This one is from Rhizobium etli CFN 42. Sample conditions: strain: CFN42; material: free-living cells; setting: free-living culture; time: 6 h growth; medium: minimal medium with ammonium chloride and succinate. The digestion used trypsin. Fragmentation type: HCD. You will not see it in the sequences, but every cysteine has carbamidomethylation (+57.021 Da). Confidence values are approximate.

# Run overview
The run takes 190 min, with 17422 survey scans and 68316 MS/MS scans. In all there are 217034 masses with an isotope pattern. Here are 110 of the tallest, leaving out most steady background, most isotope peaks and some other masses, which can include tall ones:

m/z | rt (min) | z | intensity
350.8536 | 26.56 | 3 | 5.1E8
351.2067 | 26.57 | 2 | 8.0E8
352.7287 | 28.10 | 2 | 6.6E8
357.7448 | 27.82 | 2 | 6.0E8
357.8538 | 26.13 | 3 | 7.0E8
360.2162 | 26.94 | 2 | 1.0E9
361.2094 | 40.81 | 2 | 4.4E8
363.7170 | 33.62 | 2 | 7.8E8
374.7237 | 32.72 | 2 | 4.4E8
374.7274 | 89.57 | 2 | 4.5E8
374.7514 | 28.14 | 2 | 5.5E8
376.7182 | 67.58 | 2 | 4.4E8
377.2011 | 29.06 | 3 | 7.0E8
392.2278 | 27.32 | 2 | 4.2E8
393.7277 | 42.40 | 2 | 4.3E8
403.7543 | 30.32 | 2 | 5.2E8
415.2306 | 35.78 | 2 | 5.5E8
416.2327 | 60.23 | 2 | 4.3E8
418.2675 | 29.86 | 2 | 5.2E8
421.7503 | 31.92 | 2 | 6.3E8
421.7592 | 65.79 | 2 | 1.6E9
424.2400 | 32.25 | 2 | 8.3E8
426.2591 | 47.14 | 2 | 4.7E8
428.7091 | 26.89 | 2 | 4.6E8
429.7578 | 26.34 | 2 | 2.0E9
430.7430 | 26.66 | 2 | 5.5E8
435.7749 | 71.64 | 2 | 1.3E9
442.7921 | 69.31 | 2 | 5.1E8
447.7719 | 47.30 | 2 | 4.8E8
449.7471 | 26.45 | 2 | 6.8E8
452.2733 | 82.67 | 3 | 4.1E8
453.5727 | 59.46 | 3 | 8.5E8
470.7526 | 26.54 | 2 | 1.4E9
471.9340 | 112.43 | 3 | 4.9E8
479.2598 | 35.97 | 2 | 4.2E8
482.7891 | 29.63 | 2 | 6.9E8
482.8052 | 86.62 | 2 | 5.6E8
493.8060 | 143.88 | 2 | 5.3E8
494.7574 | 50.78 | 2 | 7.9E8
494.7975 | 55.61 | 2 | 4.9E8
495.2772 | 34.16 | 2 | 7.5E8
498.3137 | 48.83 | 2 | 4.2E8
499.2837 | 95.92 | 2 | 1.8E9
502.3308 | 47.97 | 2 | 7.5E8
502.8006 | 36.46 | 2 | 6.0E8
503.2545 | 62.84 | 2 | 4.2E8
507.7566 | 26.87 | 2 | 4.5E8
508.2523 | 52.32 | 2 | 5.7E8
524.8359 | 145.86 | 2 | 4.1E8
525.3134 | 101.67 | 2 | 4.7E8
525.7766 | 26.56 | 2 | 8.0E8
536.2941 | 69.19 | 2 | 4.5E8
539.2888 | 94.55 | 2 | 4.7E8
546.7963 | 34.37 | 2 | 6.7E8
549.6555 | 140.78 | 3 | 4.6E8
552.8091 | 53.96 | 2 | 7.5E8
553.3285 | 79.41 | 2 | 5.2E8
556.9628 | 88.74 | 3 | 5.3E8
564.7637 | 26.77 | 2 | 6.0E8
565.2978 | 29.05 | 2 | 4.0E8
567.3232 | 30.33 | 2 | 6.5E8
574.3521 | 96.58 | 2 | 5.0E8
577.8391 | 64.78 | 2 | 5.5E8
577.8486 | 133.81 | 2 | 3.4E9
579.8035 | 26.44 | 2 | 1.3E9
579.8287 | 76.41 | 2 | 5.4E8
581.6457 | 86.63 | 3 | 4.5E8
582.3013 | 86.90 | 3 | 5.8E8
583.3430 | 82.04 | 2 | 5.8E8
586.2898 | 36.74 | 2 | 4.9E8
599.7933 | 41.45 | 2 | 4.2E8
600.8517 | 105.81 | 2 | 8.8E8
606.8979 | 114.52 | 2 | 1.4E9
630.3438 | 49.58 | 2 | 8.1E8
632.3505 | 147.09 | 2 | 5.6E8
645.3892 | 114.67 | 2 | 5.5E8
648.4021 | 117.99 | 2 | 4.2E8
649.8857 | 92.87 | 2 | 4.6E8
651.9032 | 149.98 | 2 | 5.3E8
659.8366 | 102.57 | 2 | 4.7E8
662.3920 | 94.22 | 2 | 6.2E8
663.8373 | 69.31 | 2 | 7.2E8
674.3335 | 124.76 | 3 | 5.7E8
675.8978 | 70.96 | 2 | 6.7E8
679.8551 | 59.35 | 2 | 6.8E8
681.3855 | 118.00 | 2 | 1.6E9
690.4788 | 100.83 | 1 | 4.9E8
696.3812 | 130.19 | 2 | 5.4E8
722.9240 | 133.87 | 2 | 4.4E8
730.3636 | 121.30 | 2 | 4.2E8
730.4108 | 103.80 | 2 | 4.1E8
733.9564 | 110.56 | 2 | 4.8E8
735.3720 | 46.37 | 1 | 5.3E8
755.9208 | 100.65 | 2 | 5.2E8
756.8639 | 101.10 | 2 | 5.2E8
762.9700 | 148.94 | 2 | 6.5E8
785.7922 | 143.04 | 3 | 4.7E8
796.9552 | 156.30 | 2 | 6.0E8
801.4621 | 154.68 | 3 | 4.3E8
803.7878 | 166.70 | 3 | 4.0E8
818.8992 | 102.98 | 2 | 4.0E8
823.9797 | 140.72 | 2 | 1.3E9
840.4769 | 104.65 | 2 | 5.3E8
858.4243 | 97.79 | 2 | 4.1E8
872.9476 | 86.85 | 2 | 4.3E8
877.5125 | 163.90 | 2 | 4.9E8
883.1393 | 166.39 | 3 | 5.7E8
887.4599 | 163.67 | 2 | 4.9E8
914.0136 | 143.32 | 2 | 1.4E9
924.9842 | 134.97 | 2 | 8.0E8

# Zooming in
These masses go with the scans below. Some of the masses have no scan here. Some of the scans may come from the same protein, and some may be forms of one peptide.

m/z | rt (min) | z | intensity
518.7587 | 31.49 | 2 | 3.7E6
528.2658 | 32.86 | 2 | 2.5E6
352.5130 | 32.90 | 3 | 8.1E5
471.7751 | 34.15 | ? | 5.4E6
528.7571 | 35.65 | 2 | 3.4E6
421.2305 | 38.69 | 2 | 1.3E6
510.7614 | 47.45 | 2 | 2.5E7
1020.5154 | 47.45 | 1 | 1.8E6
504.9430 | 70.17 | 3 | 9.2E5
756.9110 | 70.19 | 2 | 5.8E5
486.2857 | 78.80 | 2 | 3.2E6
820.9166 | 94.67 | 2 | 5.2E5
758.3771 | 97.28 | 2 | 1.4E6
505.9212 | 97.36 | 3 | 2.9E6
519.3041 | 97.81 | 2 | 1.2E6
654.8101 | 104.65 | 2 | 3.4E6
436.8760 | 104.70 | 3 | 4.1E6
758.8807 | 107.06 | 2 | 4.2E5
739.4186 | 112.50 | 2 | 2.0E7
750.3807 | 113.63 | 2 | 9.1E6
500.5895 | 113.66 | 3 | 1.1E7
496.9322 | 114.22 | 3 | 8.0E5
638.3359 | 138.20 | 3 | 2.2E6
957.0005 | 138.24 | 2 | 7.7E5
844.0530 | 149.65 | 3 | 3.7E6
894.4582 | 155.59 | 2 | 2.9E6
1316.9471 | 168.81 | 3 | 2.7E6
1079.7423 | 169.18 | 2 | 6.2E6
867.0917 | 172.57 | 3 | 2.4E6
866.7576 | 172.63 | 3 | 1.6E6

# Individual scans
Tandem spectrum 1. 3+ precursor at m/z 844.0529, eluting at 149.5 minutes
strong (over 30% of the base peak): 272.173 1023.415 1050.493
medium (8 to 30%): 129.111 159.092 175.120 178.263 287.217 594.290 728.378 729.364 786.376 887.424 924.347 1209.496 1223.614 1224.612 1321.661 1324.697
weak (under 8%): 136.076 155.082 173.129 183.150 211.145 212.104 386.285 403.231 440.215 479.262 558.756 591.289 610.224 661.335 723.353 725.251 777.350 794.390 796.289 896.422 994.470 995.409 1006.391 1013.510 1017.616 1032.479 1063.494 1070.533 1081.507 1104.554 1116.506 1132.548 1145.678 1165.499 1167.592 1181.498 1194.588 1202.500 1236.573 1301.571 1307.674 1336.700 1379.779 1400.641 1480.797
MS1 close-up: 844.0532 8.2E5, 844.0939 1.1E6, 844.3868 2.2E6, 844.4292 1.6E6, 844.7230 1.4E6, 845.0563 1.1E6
Peak assignments:
| m/z | ion |
|---|---|
| 155.082 | internal PG |
| 159.092 | W immonium |
| 175.120 | y1 |
| 212.104 | internal GPG |
| 272.173 | y2 |
| 440.215 | internal PGGLD |
| 479.262 | internal PGPGGL |
| 610.224 | b6 |
| 661.335 | y13^2+ |
| 725.251 | b7 |
| 728.378 | y6 |
| 796.289 | b8 |
| 924.347 | b9 |
| 1006.391 | b10-NH3 |
| 1013.510 | y9 |
| 1023.415 | b10 |
| 1070.533 | y10 |
| 1167.592 | y11 |
| 1181.498 | a11 |
| 1209.496 | b11 |
| 1224.612 | y12 |
| 1321.661 | y13 |
Peptide: GDDNAHDAQVWPGPGGLDPMLDPR
P(correct): 0.99

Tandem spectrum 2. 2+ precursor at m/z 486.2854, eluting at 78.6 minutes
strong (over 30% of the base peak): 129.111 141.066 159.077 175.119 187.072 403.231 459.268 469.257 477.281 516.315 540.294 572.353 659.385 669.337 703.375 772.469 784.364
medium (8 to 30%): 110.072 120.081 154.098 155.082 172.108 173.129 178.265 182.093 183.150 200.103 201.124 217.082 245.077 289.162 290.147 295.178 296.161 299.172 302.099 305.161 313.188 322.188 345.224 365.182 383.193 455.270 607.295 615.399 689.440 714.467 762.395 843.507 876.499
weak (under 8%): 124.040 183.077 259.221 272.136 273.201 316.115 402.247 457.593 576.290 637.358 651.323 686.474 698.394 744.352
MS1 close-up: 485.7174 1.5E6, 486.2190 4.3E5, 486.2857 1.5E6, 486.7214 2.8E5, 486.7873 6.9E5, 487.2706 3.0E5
Peak assignments:
| m/z | ion |
|---|---|
| 172.108 | a2 |
| 175.119 | y1 |
| 182.093 | b2-H2O |
| 183.077 | b2-NH3 |
| 200.103 | b2 |
| 272.136 | y2-NH3 |
| 289.162 | y2 |
| 295.178 | b3-H2O |
| 296.161 | b3-NH3 |
| 313.188 | b3 |
| 383.193 | b4-NH3 |
| 402.247 | y3 |
| 459.268 | y4 |
| 477.281 | precursor-H2O^2+ |
| 572.353 | y5 |
| 659.385 | y6 |
| 772.469 | y7 |
| 843.507 | y8 |
Peptide: QALSIGINR
P(correct): 0.99
Likely co-fragmented peptide: GEDEAFFR (2+), giving b2 187.072, b3 302.099, y2 322.188, y3 469.257, y4 540.294, y5 669.337, y6 784.364

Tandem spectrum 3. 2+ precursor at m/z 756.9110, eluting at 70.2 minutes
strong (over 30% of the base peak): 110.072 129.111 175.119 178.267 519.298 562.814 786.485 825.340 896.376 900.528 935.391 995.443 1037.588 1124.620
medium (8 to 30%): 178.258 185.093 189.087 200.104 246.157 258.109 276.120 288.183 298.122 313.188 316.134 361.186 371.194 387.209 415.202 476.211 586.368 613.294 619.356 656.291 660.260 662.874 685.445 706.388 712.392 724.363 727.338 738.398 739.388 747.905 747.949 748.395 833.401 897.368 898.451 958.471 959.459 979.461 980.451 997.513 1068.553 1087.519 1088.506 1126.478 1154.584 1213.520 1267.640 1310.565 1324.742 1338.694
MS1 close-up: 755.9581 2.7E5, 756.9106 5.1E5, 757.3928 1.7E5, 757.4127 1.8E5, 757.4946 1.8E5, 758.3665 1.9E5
Peak assignments:
| m/z | ion |
|---|---|
| 110.072 | H immonium |
| 175.119 | y1 |
| 189.087 | b2 |
| 246.157 | y2 |
| 258.109 | b3-H2O |
| 276.120 | b3 |
| 371.194 | b4-H2O |
| 519.298 | y9^2+ |
| 562.814 | y10^2+ |
| 586.368 | y5 |
| 613.294 | b6 |
| 619.356 | y11^2+ |
| 662.874 | y12^2+ |
| 706.388 | y13^2+ |
| 727.338 | b7 |
| 747.905 | precursor-H2O^2+ |
| 748.395 | precursor-NH3^2+ |
| 786.485 | y7 |
| 900.528 | y8 |
| 1037.588 | y9 |
| 1124.620 | y10 |
| 1154.584 | b11 |
| 1324.742 | y12 |
| 1338.694 | b13 |
Peptide: TSSLSHNTVNLIAR
P(correct): 0.99

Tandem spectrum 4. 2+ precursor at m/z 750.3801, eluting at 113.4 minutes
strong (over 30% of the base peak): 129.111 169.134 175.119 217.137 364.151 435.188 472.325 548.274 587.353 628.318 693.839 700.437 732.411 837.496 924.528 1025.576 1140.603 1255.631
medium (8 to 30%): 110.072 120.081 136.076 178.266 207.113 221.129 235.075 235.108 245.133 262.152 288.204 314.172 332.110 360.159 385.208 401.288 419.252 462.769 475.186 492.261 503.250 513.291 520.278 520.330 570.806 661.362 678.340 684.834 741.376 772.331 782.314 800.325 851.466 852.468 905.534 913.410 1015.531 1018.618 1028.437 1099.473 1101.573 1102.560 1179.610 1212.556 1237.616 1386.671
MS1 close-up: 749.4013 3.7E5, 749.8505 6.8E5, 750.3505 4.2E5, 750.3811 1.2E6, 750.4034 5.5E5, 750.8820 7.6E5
Peak assignments:
| m/z | ion |
|---|---|
| 110.072 | H immonium |
| 175.119 | y1 |
| 217.137 | a2 |
| 245.133 | b2 |
| 288.204 | y2 |
| 332.110 | internal DDT |
| 360.159 | b3 |
| 401.288 | y3 |
| 419.252 | y7^2+ |
| 462.769 | y8^2+ |
| 472.325 | y4 |
| 475.186 | b4 |
| 513.291 | y9^2+ |
| 570.806 | y10^2+ |
| 587.353 | y5 |
| 628.318 | y11^2+ |
| 684.834 | y12-H2O^2+ |
| 693.839 | y12^2+ |
| 700.437 | y6 |
| 741.376 | precursor-H2O^2+ |
| 772.331 | a7 |
| 782.314 | b7-H2O |
| 800.325 | b7 |
| 837.496 | y7 |
| 913.410 | b8 |
| 924.528 | y8 |
| 1025.576 | y9 |
| 1028.437 | b9 |
| 1099.473 | b10 |
| 1140.603 | y10 |
| 1212.556 | b11 |
| 1237.616 | y11-H2O |
| 1255.631 | y11 |
| 1386.671 | y12 |
Peptide: LMDDTSHIDAILR
P(correct): 0.99

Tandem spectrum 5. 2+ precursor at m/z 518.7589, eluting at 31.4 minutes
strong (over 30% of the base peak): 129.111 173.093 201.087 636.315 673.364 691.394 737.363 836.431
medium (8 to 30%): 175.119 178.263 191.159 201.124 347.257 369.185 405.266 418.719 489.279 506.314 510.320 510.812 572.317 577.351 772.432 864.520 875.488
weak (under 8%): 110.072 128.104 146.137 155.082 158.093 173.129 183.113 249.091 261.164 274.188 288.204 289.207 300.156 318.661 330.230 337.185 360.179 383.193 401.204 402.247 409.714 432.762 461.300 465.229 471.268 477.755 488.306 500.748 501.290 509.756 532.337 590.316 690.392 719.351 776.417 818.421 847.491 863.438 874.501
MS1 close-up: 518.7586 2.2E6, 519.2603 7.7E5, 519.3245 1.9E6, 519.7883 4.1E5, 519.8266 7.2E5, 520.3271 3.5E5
Peak assignments:
| m/z | ion |
|---|---|
| 158.093 | y1-NH3 |
| 173.093 | a2 |
| 173.129 | internal VT-CO |
| 175.119 | y1 |
| 183.113 | internal VT-H2O |
| 201.087 | b2 |
| 201.124 | internal VT |
| 249.091 | internal TM(ox) |
| 274.188 | y2 |
| 300.156 | b3 |
| 318.661 | y5^2+ |
| 337.185 | y6-CH4SO^2+ |
| 360.179 | y6-H2O^2+ |
| 369.185 | y6^2+ |
| 383.193 | b4-H2O |
| 401.204 | b4 |
| 402.247 | y3 |
| 409.714 | y7-H2O^2+ |
| 418.719 | y7^2+ |
| 471.268 | y4-H2O |
| 489.279 | y4 |
| 509.756 | precursor-H2O^2+ |
| 572.317 | y5-CH4SO |
| 636.315 | y5 |
| 673.364 | y6-CH4SO |
| 719.351 | y6-H2O |
| 737.363 | y6 |
| 772.432 | y7-CH4SO |
| 818.421 | y7-H2O |
| 836.431 | y7 |
Peptide: AEVTM(ox)SQVR
P(correct): 0.99

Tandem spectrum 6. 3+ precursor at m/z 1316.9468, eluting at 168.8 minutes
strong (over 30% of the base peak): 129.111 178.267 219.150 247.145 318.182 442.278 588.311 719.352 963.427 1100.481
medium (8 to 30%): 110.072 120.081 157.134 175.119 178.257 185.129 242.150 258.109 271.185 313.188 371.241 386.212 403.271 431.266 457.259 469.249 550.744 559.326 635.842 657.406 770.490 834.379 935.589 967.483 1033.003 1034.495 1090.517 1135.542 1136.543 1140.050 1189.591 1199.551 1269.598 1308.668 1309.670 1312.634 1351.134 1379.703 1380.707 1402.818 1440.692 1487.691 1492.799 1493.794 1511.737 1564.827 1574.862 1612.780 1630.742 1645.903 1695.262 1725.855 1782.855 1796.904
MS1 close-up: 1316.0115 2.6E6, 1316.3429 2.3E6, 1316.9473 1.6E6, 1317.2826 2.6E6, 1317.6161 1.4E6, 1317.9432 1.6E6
Peak assignments:
| m/z | ion |
|---|---|
| 110.072 | H immonium |
| 120.081 | F immonium |
| 157.134 | internal AL-CO |
| 175.119 | y1 |
| 185.129 | internal AL |
| 219.150 | a2 |
| 242.150 | internal LQ |
| 247.145 | b2 |
| 258.109 | internal QE |
| 313.188 | internal ALQ |
| 318.182 | b3 |
| 386.212 | y3-H2O |
| 403.271 | a4 |
| 431.266 | b4 |
| 550.744 | y9^2+ |
| 559.326 | b5 |
| 588.311 | y5 |
| 719.352 | y6 |
| 834.379 | y7 |
| 963.427 | y8 |
| 967.483 | y17^2+ |
| 1033.003 | y18^2+ |
| 1090.517 | y19^2+ |
| 1100.481 | y9 |
| 1140.050 | y20^2+ |
| 1189.591 | y21^2+ |
| 1199.551 | y10 |
| 1269.598 | y22^2+ |
| 1312.634 | y11 |
| 1351.134 | y23^2+ |
| 1440.692 | y12 |
| 1487.691 | y25^2+ |
| 1511.737 | y13 |
| 1612.780 | y14 |
| 1630.742 | y28^2+ |
| 1695.262 | y29^2+ |
| 1725.855 | y15 |
| 1796.904 | y16 |
Peptide: FVALQEGNDCIYCVVDMHALTAQLVHEDMPSQTR via the M+1 peak
P(correct): 0.99

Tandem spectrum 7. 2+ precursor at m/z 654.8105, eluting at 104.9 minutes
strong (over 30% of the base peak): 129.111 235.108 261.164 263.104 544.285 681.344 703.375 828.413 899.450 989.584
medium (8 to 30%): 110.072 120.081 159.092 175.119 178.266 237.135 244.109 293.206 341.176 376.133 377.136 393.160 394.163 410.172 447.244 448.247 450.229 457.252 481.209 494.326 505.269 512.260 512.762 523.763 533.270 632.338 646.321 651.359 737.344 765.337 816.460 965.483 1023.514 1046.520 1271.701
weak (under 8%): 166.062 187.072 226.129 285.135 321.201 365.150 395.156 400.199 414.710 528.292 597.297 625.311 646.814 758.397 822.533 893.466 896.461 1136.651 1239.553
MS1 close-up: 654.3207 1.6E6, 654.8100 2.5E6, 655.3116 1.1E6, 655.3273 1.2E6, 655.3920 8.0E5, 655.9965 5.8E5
Peak assignments:
| m/z | ion |
|---|---|
| 110.072 | H immonium |
| 120.081 | F immonium |
| 175.119 | y1 |
| 235.108 | a2 |
| 263.104 | b2 |
| 285.135 | internal FH |
| 341.176 | y6^2+ |
| 410.172 | b3 |
| 414.710 | y7^2+ |
| 450.229 | y8^2+ |
| 481.209 | b4 |
| 523.763 | y9^2+ |
| 544.285 | y5 |
| 597.297 | y10^2+ |
| 681.344 | y6 |
| 737.344 | a6 |
| 765.337 | b6 |
| 828.413 | y7 |
| 899.450 | y8 |
| 1046.520 | y9 |
Peptide: DFFAFHPQGSR
P(correct): 0.99
Likely co-fragmented peptide: VHYAGFFDPGFGHAPAGGR (3+), giving b2 237.135, b3 400.199, y5 457.252, y6 528.292, y11 1023.514

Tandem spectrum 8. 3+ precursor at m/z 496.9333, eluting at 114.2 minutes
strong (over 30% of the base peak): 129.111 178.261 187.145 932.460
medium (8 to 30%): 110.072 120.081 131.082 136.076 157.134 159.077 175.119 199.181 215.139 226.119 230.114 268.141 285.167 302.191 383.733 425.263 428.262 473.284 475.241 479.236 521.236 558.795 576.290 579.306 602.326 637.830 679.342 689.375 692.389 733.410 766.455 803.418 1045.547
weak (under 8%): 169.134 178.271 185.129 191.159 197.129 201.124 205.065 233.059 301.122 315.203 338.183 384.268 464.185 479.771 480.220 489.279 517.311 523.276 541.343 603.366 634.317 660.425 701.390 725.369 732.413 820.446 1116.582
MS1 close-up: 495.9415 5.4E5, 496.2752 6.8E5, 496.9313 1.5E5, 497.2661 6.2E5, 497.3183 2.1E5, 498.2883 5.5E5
Peak assignments:
| m/z | ion |
|---|---|
| 110.072 | H immonium |
| 136.076 | Y immonium |
| 175.119 | y1 |
| 187.145 | a2 |
| 197.129 | b2-H2O |
| 215.139 | b2 |
| 230.114 | internal SAA |
| 338.183 | y2 |
| 475.241 | y3 |
| 523.276 | y8^2+ |
| 558.795 | y9^2+ |
| 576.290 | y4 |
| 637.830 | y11^2+ |
| 689.375 | y5 |
| 803.418 | y6 |
| 932.460 | y7 |
| 1045.547 | y8 |
| 1116.582 | y9 |
Peptide: TLSAAIENITHYR
P(correct): 0.99

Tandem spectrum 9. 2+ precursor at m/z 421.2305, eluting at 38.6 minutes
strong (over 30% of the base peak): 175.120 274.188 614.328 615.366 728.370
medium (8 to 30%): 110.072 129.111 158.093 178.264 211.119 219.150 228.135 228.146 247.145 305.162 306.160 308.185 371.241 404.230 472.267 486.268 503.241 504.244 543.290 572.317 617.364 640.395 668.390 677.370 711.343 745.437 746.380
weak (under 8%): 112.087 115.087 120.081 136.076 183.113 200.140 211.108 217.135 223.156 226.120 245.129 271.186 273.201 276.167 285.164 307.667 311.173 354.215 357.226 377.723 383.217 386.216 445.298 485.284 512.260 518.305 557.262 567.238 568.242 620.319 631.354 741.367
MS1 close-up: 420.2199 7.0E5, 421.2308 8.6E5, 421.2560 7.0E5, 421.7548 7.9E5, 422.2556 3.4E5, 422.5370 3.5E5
Peak assignments:
| m/z | ion |
|---|---|
| 112.087 | R-NH3 immonium |
| 158.093 | y1-NH3 |
| 175.120 | y1 |
| 200.140 | a2 |
| 211.108 | b2-NH3 |
| 226.120 | internal AGP |
| 228.135 | b2 |
| 274.188 | y2 |
| 307.667 | y6^2+ |
| 486.268 | y4 |
| 543.290 | y5 |
| 614.328 | y6 |
| 711.343 | y7-NH3 |
| 728.370 | y7 |
Peptide: INAGPDVR
P(correct): 0.99

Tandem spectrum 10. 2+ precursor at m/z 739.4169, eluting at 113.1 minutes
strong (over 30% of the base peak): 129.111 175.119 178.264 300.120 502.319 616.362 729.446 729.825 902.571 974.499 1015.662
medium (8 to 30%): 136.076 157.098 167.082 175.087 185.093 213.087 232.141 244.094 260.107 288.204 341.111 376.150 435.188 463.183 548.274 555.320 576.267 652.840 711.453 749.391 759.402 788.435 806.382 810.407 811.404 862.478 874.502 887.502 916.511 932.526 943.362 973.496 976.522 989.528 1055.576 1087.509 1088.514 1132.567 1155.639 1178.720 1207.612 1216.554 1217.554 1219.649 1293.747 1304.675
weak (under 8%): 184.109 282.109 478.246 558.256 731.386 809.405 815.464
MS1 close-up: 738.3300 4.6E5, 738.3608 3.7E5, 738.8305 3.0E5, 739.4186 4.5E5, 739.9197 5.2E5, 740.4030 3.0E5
Peak assignments: no assignments
Peptide: not identified

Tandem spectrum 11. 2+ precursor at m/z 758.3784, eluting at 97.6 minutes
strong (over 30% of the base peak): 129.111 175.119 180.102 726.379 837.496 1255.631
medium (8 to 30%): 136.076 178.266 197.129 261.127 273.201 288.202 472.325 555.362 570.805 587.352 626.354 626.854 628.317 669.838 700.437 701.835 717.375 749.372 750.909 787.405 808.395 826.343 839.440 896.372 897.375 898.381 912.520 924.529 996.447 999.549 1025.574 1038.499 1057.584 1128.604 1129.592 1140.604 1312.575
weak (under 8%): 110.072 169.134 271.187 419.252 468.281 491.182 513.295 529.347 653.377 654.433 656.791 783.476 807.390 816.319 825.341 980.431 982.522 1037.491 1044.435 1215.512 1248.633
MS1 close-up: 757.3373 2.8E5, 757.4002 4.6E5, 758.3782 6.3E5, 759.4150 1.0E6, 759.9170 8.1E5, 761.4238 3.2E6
Relative to scan 4, this peptide measures about 16.00 Da heavier. Recurring here: that scan's y7^2+, y8, y9, y9^2+, y10, y10^2+, y11 and y11^2+. Moved by the same mass, divided by the ion's charge: that scan's b2 to 261.127, b4 to 491.182, b7 to 816.319, b9 to 1044.435, y12^2+ to 701.835.
Peak assignments:
| m/z | ion |
|---|---|
| 110.072 | H immonium |
| 175.119 | y1 |
| 197.129 | b2-CH4SO |
| 261.127 | b2 |
| 288.202 | y2 |
| 419.252 | y7^2+ |
| 472.325 | y4 |
| 491.182 | b4 |
| 513.295 | y9^2+ |
| 570.805 | y10^2+ |
| 587.352 | y5 |
| 628.317 | y11^2+ |
| 669.838 | y12-CH4SO^2+ |
| 700.437 | y6 |
| 701.835 | y12^2+ |
| 726.379 | precursor-CH4SO^2+ |
| 749.372 | precursor-H2O^2+ |
| 816.319 | b7 |
| 837.496 | y7 |
| 924.529 | y8 |
| 980.431 | b9-CH4SO |
| 1025.574 | y9 |
| 1044.435 | b9 |
| 1140.604 | y10 |
| 1255.631 | y11 |
Peptide: LM(ox)DDTSHIDAILR
P(correct): 0.99

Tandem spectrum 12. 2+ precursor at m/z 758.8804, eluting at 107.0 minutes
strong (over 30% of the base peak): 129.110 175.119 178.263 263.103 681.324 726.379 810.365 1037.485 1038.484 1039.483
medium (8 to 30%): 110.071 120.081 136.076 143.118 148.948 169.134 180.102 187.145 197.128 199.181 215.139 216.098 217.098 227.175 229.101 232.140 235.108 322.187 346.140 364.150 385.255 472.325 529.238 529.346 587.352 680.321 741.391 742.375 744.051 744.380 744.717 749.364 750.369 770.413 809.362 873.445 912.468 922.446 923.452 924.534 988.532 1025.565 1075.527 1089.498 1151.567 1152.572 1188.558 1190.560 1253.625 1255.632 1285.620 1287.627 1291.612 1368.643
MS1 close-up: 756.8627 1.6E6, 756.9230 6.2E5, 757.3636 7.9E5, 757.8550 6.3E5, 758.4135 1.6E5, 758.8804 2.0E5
Peak assignments:
| m/z | ion |
|---|---|
| 175.119 | y1 |
| 232.140 | y2 |
| 529.238 | b5 |
| 750.369 | precursor-NH3^2+ |
| 988.532 | y9 |
| 1285.620 | b12 |
Peptide: RGEADALICGLEGR
P(correct): 0.50
Next best: LM(ox)DDTSHIDAILR via the M+1 peak, probability 0.10
Another sequence also explains some of the peaks.

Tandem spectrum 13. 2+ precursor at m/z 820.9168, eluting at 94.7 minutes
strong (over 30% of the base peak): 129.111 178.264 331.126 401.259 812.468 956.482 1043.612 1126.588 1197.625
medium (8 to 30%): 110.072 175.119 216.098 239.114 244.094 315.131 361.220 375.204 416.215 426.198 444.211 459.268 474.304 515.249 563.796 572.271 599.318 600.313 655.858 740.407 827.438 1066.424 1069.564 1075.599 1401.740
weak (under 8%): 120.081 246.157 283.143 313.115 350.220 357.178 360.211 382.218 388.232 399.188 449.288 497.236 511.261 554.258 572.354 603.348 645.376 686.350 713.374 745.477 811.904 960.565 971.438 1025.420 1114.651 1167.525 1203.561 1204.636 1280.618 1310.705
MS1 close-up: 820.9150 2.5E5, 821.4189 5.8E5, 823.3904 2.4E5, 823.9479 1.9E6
Peak assignments:
| m/z | ion |
|---|---|
| 110.072 | H immonium |
| 175.119 | y1 |
| 216.098 | b3 |
| 244.094 | internal GAD |
| 313.115 | b4-H2O |
| 331.126 | b4 |
| 357.178 | internal GADL |
| 361.220 | y3 |
| 416.215 | a5 |
| 426.198 | b5-H2O |
| 444.211 | b5 |
| 474.304 | y4 |
| 497.236 | b6-H2O |
| 515.249 | b6 |
| 554.258 | b7-H2O |
| 563.796 | y10^2+ |
| 572.271 | b7 |
| 599.318 | y11^2+ |
| 603.348 | y5 |
| 655.858 | y12^2+ |
| 713.374 | y13^2+ |
| 740.407 | y6 |
| 827.438 | y7 |
| 956.482 | y8 |
| 1069.564 | y9 |
| 1126.588 | y10 |
| 1167.525 | b12 |
| 1197.625 | y11 |
| 1280.618 | b13 |
| 1310.705 | y12 |
Peptide: SGADLAGIESHEISVR
P(correct): 0.99

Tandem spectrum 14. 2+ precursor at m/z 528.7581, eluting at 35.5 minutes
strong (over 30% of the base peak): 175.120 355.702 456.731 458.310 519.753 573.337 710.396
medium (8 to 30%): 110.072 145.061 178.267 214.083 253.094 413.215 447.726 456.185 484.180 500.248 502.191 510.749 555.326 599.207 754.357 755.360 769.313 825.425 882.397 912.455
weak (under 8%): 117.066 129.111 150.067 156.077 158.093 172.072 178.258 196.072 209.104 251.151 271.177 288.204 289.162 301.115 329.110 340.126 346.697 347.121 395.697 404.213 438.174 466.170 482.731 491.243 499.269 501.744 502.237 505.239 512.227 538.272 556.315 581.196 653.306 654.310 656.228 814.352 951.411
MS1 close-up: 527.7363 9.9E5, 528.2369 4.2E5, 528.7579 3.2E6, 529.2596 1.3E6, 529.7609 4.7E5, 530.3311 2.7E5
Peak assignments:
| m/z | ion |
|---|---|
| 110.072 | H immonium |
| 117.066 | a2 |
| 145.061 | b2 |
| 158.093 | y1-NH3 |
| 175.120 | y1 |
| 214.083 | b3-H2O |
| 253.094 | internal DH |
| 271.177 | y2-NH3 |
| 288.204 | y2 |
| 329.110 | b4-H2O |
| 340.126 | internal SDH |
| 347.121 | b4 |
| 355.702 | y6^2+ |
| 404.213 | y7-H2O^2+ |
| 413.215 | y7^2+ |
| 447.726 | y8-H2O^2+ |
| 456.185 | a5 |
| 456.731 | y8^2+ |
| 458.310 | y4 |
| 466.170 | b5-H2O |
| 484.180 | b5 |
| 491.243 | y9-H2O^2+ |
| 500.248 | y9^2+ |
| 519.753 | precursor-H2O^2+ |
| 556.315 | y5-NH3 |
| 573.337 | y5 |
| 581.196 | b6-H2O |
| 599.207 | b6 |
| 656.228 | b7 |
| 710.396 | y6 |
| 769.313 | b8 |
| 825.425 | y7 |
| 882.397 | b9 |
| 912.455 | y8 |
Peptide: GSSDHN(deam)GILR
P(correct): 0.99

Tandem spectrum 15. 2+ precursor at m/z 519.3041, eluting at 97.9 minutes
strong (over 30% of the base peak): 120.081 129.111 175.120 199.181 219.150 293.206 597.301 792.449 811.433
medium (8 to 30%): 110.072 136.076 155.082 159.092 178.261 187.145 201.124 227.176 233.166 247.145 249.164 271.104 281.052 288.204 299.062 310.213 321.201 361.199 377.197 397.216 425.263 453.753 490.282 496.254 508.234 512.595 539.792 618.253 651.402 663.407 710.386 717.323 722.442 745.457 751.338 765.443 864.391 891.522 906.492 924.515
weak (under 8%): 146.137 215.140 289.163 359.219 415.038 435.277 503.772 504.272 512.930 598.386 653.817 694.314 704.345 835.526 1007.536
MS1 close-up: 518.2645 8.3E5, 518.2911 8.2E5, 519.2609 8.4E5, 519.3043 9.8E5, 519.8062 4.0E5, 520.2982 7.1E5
Peak assignments:
| m/z | ion |
|---|---|
| 136.076 | Y immonium |
| 175.120 | y1 |
| 199.181 | a2 |
| 227.176 | b2 |
| 310.213 | b3-H2O |
| 397.216 | y7-H2O^2+ |
| 453.753 | y8-H2O^2+ |
| 496.254 | y4 |
| 597.301 | y5 |
| 710.386 | y6 |
| 811.433 | y7 |
| 924.515 | y8 |
Peptide: LLTLTSAYR
P(correct): 0.99

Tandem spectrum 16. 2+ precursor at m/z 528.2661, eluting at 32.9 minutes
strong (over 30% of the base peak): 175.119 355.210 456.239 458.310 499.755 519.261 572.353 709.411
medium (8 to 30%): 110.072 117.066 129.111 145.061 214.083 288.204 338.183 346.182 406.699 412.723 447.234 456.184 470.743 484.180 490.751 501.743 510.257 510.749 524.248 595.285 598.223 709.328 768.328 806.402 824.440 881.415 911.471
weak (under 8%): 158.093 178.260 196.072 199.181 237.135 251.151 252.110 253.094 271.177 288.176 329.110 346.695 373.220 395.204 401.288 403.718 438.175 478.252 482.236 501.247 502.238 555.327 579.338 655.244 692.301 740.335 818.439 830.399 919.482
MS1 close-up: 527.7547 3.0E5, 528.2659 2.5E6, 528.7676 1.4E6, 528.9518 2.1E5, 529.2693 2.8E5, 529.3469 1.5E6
Compared with scan 14, the neutral mass is about 0.98 Da lighter. The peaks in common include that scan's b2, b5, y1, y2 and y4. Shifted by that mass: scan 14's b6 to 598.223, b7 to 655.244, b8 to 768.328, b9 to 881.415, y5 to 572.353.
Peak assignments:
| m/z | ion |
|---|---|
| 110.072 | H immonium |
| 117.066 | a2 |
| 145.061 | b2 |
| 158.093 | y1-NH3 |
| 175.119 | y1 |
| 214.083 | b3-H2O |
| 252.110 | internal HN |
| 253.094 | internal DH |
| 271.177 | y2-NH3 |
| 288.204 | y2 |
| 329.110 | b4-H2O |
| 346.695 | y6-NH3^2+ |
| 355.210 | y6^2+ |
| 401.288 | y3 |
| 403.718 | y7-H2O^2+ |
| 412.723 | y7^2+ |
| 447.234 | y8-H2O^2+ |
| 456.184 | a5 |
| 456.239 | y8^2+ |
| 458.310 | y4 |
| 484.180 | b5 |
| 490.751 | y9-H2O^2+ |
| 499.755 | y9^2+ |
| 519.261 | precursor-H2O^2+ |
| 555.327 | y5-NH3 |
| 572.353 | y5 |
| 598.223 | b6 |
| 655.244 | b7 |
| 709.411 | y6 |
| 740.335 | a8 |
| 768.328 | b8 |
| 824.440 | y7 |
| 881.415 | b9 |
| 911.471 | y8 |
Peptide: GSSDHNGILR
P(correct): 0.99

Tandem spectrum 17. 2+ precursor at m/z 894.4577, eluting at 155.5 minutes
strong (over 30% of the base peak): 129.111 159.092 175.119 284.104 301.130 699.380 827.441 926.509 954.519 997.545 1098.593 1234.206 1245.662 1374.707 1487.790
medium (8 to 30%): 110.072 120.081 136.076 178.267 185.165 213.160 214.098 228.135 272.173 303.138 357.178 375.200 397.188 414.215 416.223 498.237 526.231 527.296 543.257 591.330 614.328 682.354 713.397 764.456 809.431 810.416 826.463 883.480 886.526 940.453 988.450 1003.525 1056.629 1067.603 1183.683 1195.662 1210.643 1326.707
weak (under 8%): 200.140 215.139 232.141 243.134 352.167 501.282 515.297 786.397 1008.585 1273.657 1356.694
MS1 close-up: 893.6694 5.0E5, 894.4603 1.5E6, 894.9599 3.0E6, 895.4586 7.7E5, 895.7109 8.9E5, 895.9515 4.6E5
Peak assignments:
| m/z | ion |
|---|---|
| 120.081 | F immonium |
| 159.092 | W immonium |
| 175.119 | y1 |
| 200.140 | internal NL-CO |
| 215.139 | internal LE-CO |
| 228.135 | internal NL |
| 243.134 | internal LE |
| 284.104 | b2-NH3 |
| 301.130 | b2 |
| 357.178 | internal NLE |
| 375.200 | y3 |
| 397.188 | b3-NH3 |
| 414.215 | b3 |
| 526.231 | b4-NH3 |
| 543.257 | b4 |
| 614.328 | y11-H2O^2+ |
| 682.354 | y6-NH3 |
| 699.380 | y6 |
| 809.431 | y7-H2O |
| 810.416 | y7-NH3 |
| 827.441 | y7 |
| 926.509 | y8 |
| 997.545 | y9 |
| 1098.593 | y10 |
| 1245.662 | y11 |
| 1356.694 | y12-H2O |
| 1374.707 | y12 |
| 1487.790 | y13 |
Peptide: WNLEFTAVQPNLAER
P(correct): 0.99

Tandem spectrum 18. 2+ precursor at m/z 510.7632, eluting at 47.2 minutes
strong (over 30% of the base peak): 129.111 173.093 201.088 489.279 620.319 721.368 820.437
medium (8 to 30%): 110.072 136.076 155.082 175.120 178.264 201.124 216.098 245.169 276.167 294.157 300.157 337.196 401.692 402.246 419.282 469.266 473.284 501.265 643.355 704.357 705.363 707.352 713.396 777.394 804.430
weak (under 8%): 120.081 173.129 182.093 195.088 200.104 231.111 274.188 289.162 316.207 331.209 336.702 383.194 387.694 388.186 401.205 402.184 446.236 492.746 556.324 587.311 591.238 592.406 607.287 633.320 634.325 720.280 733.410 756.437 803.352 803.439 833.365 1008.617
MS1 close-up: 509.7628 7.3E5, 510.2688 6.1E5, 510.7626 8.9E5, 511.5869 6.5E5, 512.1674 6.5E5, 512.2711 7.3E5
Against scan 5, this peptide measures about 15.99 Da lighter. The peaks in common include scan 5's b2, b3, b4, y1, y2, y3 and y4. Shifted by that mass: scan 5's y5 to 620.319, y6 to 721.368, y7 to 820.437.
Peak assignments:
| m/z | ion |
|---|---|
| 173.093 | a2 |
| 173.129 | internal VT-CO |
| 175.120 | y1 |
| 201.088 | b2 |
| 201.124 | internal VT |
| 216.098 | internal SQ |
| 274.188 | y2 |
| 300.157 | b3 |
| 383.194 | b4-H2O |
| 401.205 | b4 |
| 402.246 | y3 |
| 489.279 | y4 |
| 620.319 | y5 |
| 721.368 | y6 |
| 820.437 | y7 |
Peptide: AEVTMSQVR
P(correct): 0.99

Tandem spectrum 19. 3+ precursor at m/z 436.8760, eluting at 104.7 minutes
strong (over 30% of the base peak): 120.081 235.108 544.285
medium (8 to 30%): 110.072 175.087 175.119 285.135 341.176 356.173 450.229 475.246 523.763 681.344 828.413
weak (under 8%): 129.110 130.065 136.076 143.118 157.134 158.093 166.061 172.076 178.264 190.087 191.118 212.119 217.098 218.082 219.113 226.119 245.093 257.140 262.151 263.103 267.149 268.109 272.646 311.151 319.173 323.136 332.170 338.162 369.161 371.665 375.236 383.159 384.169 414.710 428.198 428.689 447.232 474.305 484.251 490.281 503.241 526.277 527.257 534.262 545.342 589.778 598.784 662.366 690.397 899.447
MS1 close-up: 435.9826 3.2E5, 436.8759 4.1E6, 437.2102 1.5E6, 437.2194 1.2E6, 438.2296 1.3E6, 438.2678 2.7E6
Same neutral mass as scan 7, at another charge and at about the same time. Recurring here: that scan's y5, y6, y6^2+, y7, y7^2+, y8, y8^2+ and y9^2+.
Peak assignments:
| m/z | ion |
|---|---|
| 110.072 | H immonium |
| 120.081 | F immonium |
| 158.093 | y1-NH3 |
| 175.119 | y1 |
| 191.118 | internal FA-CO |
| 219.113 | internal FA |
| 226.119 | internal PQ |
| 235.108 | a2 |
| 245.093 | b2-H2O |
| 257.140 | internal FH-CO |
| 262.151 | y2 |
| 263.103 | b2 |
| 272.646 | y5^2+ |
| 285.135 | internal FH |
| 319.173 | y3 |
| 332.170 | y6-H2O^2+ |
| 341.176 | y6^2+ |
| 356.173 | internal AFH |
| 414.710 | y7^2+ |
| 447.232 | y4 |
| 450.229 | y8^2+ |
| 503.241 | internal FAFH |
| 523.763 | y9^2+ |
| 526.277 | y5-H2O |
| 527.257 | y5-NH3 |
| 544.285 | y5 |
| 681.344 | y6 |
| 828.413 | y7 |
| 899.447 | y8 |
Peptide: DFFAFHPQGSR
P(correct): 0.99

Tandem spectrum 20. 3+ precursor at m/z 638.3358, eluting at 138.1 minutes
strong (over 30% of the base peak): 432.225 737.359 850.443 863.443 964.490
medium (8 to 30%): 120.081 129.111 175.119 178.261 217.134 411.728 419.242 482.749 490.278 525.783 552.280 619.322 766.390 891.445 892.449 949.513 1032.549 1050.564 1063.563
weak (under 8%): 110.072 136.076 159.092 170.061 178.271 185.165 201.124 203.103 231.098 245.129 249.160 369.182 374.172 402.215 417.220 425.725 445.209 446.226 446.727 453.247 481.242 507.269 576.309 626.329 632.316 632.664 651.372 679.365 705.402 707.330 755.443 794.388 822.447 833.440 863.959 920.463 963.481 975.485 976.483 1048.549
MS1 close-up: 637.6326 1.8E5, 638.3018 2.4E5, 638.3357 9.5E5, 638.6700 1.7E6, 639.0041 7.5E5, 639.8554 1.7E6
Peak assignments:
| m/z | ion |
|---|---|
| 110.072 | H immonium |
| 120.081 | F immonium |
| 175.119 | y1 |
| 201.124 | internal VT |
| 203.103 | a2 |
| 217.134 | internal PF-CO |
| 231.098 | b2 |
| 245.129 | internal PF |
| 369.182 | b7^2+ |
| 374.172 | internal PFE |
| 402.215 | y3-NH3 |
| 419.242 | y3 |
| 425.725 | b8^2+ |
| 432.225 | y7^2+ |
| 445.209 | internal PFEA |
| 453.247 | a4 |
| 481.242 | b4 |
| 482.749 | y8^2+ |
| 490.278 | y4 |
| 525.783 | b10^2+ |
| 552.280 | b5 |
| 619.322 | y5 |
| 632.664 | precursor-NH3^3+ |
| 737.359 | b7 |
| 766.390 | y6 |
| 822.447 | a8 |
| 833.440 | y15-NH3^2+ |
| 850.443 | b8 |
| 863.443 | y7 |
| 949.513 | b9 |
| 964.490 | y8 |
| 1032.549 | b10-H2O |
| 1050.564 | b10 |
| 1063.563 | y9 |
Peptide: TELHAGQLVTPFEAPFR
P(correct): 0.99

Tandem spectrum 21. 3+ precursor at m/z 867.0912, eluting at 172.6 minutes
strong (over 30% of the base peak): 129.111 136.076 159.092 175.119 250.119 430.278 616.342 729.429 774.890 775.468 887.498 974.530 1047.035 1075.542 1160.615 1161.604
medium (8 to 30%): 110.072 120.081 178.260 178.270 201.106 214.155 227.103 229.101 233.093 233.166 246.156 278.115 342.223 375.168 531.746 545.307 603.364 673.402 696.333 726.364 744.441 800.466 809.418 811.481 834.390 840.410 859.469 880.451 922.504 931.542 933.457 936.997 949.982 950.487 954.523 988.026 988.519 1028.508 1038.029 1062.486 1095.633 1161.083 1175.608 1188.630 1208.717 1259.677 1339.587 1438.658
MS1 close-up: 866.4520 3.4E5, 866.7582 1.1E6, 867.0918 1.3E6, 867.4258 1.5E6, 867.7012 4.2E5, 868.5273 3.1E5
Peak assignments:
| m/z | ion |
|---|---|
| 110.072 | H immonium |
| 136.076 | Y immonium |
| 159.092 | W immonium |
| 175.119 | y1 |
| 201.106 | internal PM-CO |
| 229.101 | internal PM |
| 246.156 | y2 |
| 250.119 | a2 |
| 278.115 | b2 |
| 375.168 | b3 |
| 430.278 | y4 |
| 545.307 | y5 |
| 616.342 | y6 |
| 729.429 | y7 |
| 800.466 | y8 |
| 887.498 | y9 |
| 949.982 | y17^2+ |
| 950.487 | y17^2+ iso1 |
| 974.530 | y10 |
| 1038.029 | y19-H2O^2+ |
| 1047.035 | y19^2+ |
| 1160.615 | y11 |
| 1161.083 | y21^2+ |
| 1259.677 | y12 |
| 1339.587 | b11 |
| 1438.658 | b12 |
Peptide: NYPMPPHTSWQVWSSALADALAR via the M+1 peak
P(correct): 0.99

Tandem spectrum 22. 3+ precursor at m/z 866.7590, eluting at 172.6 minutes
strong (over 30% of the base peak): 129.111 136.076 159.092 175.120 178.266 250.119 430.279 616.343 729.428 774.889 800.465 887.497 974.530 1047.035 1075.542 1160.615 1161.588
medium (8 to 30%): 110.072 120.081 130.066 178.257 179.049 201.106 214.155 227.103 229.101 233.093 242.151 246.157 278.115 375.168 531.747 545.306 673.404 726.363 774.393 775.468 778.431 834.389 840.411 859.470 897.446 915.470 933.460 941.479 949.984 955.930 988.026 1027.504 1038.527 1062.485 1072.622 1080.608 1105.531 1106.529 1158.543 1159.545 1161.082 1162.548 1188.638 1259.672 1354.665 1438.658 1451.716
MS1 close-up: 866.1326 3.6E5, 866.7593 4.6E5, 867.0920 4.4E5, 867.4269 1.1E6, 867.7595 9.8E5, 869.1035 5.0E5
Peak assignments:
| m/z | ion |
|---|---|
| 110.072 | H immonium |
| 136.076 | Y immonium |
| 159.092 | W immonium |
| 175.120 | y1 |
| 201.106 | internal PM-CO |
| 229.101 | internal PM |
| 246.157 | y2 |
| 250.119 | a2 |
| 278.115 | b2 |
| 375.168 | b3 |
| 430.279 | y4 |
| 545.306 | y5 |
| 616.343 | y6 |
| 729.428 | y7 |
| 774.393 | y21^3+ |
| 800.465 | y8 |
| 887.497 | y9 |
| 949.984 | y17^2+ |
| 974.530 | y10 |
| 1038.527 | y19-NH3^2+ |
| 1047.035 | y19^2+ |
| 1160.615 | y11 |
| 1161.082 | y21^2+ |
| 1259.672 | y12 |
| 1438.658 | b12 |
Peptide: NYPMPPHTSWQVWSSALADALAR
P(correct): 0.99

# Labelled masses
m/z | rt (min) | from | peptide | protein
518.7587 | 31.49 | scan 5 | AEVTM(ox)SQVR | trpS
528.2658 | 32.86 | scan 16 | GSSDHNGILR | Probable oligopeptide ABC transporter, substrate-binding protein (Q2JZ62)
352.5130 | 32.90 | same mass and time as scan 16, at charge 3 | GSSDHNGILR | Probable oligopeptide ABC transporter, substrate-binding protein (Q2JZ62)
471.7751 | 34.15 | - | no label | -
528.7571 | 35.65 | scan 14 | GSSDHN(deam)GILR | Probable oligopeptide ABC transporter, substrate-binding protein (Q2JZ62)
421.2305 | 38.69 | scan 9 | INAGPDVR | cyaCe
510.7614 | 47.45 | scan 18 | AEVTMSQVR | trpS
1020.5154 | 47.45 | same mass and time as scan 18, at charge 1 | AEVTMSQVR | trpS
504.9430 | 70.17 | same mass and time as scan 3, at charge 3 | TSSLSHNTVNLIAR | Probable transcriptional regulator protein, LuxR family (Q2JYB5)
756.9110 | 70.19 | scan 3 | TSSLSHNTVNLIAR | Probable transcriptional regulator protein, LuxR family (Q2JYB5)
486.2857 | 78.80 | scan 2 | QALSIGINR | Probable oligopeptide ABC transporter, substrate-binding protein (Q2JZ62)
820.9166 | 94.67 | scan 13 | SGADLAGIESHEISVR | cyaCe
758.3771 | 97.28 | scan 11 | LM(ox)DDTSHIDAILR | trpS
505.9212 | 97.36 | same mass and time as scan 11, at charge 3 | LM(ox)DDTSHIDAILR | trpS
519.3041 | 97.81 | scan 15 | LLTLTSAYR | Probable transcriptional regulator protein, LuxR family (Q2JYB5)
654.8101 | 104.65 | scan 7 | DFFAFHPQGSR | Probable oligopeptide ABC transporter, substrate-binding protein (Q2JZ62)
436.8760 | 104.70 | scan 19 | DFFAFHPQGSR | Probable oligopeptide ABC transporter, substrate-binding protein (Q2JZ62)
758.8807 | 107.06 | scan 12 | RGEADALICGLEGR (uncertain) | dme, if the peptide is right
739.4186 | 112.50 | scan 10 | no label | -
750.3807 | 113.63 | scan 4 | LMDDTSHIDAILR | trpS
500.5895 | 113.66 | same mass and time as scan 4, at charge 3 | LMDDTSHIDAILR | trpS
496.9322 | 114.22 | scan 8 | TLSAAIENITHYR | Probable transcriptional regulator protein, LuxR family (Q2JYB5)
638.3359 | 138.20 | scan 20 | TELHAGQLVTPFEAPFR | aphA
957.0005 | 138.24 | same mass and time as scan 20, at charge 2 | TELHAGQLVTPFEAPFR | aphA
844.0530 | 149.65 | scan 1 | GDDNAHDAQVWPGPGGLDPMLDPR | Probable oligopeptide ABC transporter, substrate-binding protein (Q2JZ62)
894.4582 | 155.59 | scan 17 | WNLEFTAVQPNLAER | Probable oligopeptide ABC transporter, substrate-binding protein (Q2JZ62)
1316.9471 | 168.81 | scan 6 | FVALQEGNDCIYCVVDMHALTAQLVHEDMPSQTR via the M+1 peak | trpS
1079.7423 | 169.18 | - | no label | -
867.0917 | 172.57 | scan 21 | NYPMPPHTSWQVWSSALADALAR via the M+1 peak | aphA
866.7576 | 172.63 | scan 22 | NYPMPPHTSWQVWSSALADALAR | aphA

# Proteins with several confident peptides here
- Scans 1, 2, 7, 14, 16, 17 and 19: 5 peptides of Probable oligopeptide ABC transporter, substrate-binding protein (RHE_PF00234, Q2JZ62). These scans cover residues 83-92, 102-116, 386-394 and 507-541 of its 645 residues.
- Scans 3, 8 and 15: 3 peptides of Probable transcriptional regulator protein, LuxR family (RHE_PF00532, Q2JYB5). These scans cover residues 165-173, 507-519 and 711-724 of its 965 residues.
- Scans 4, 5, 6, 11 and 18: 3 peptides of Tryptophan--tRNA ligase (trpS, Q2KD81). These scans cover residues 30-63, 317-329 and 339-347 of its 354 residues.
- Scans 9 and 13: 2 peptides of Adenylate cyclase protein (cyaCe, Q2K042). These scans cover residues 331-338 and 531-546 of its 570 residues.
- Scans 20, 21 and 22: 2 peptides of Acetylpolyamine aminohydrolase protein (aphA, Q2KDL0). These scans cover residues 16-32 and 246-268 of its 341 residues.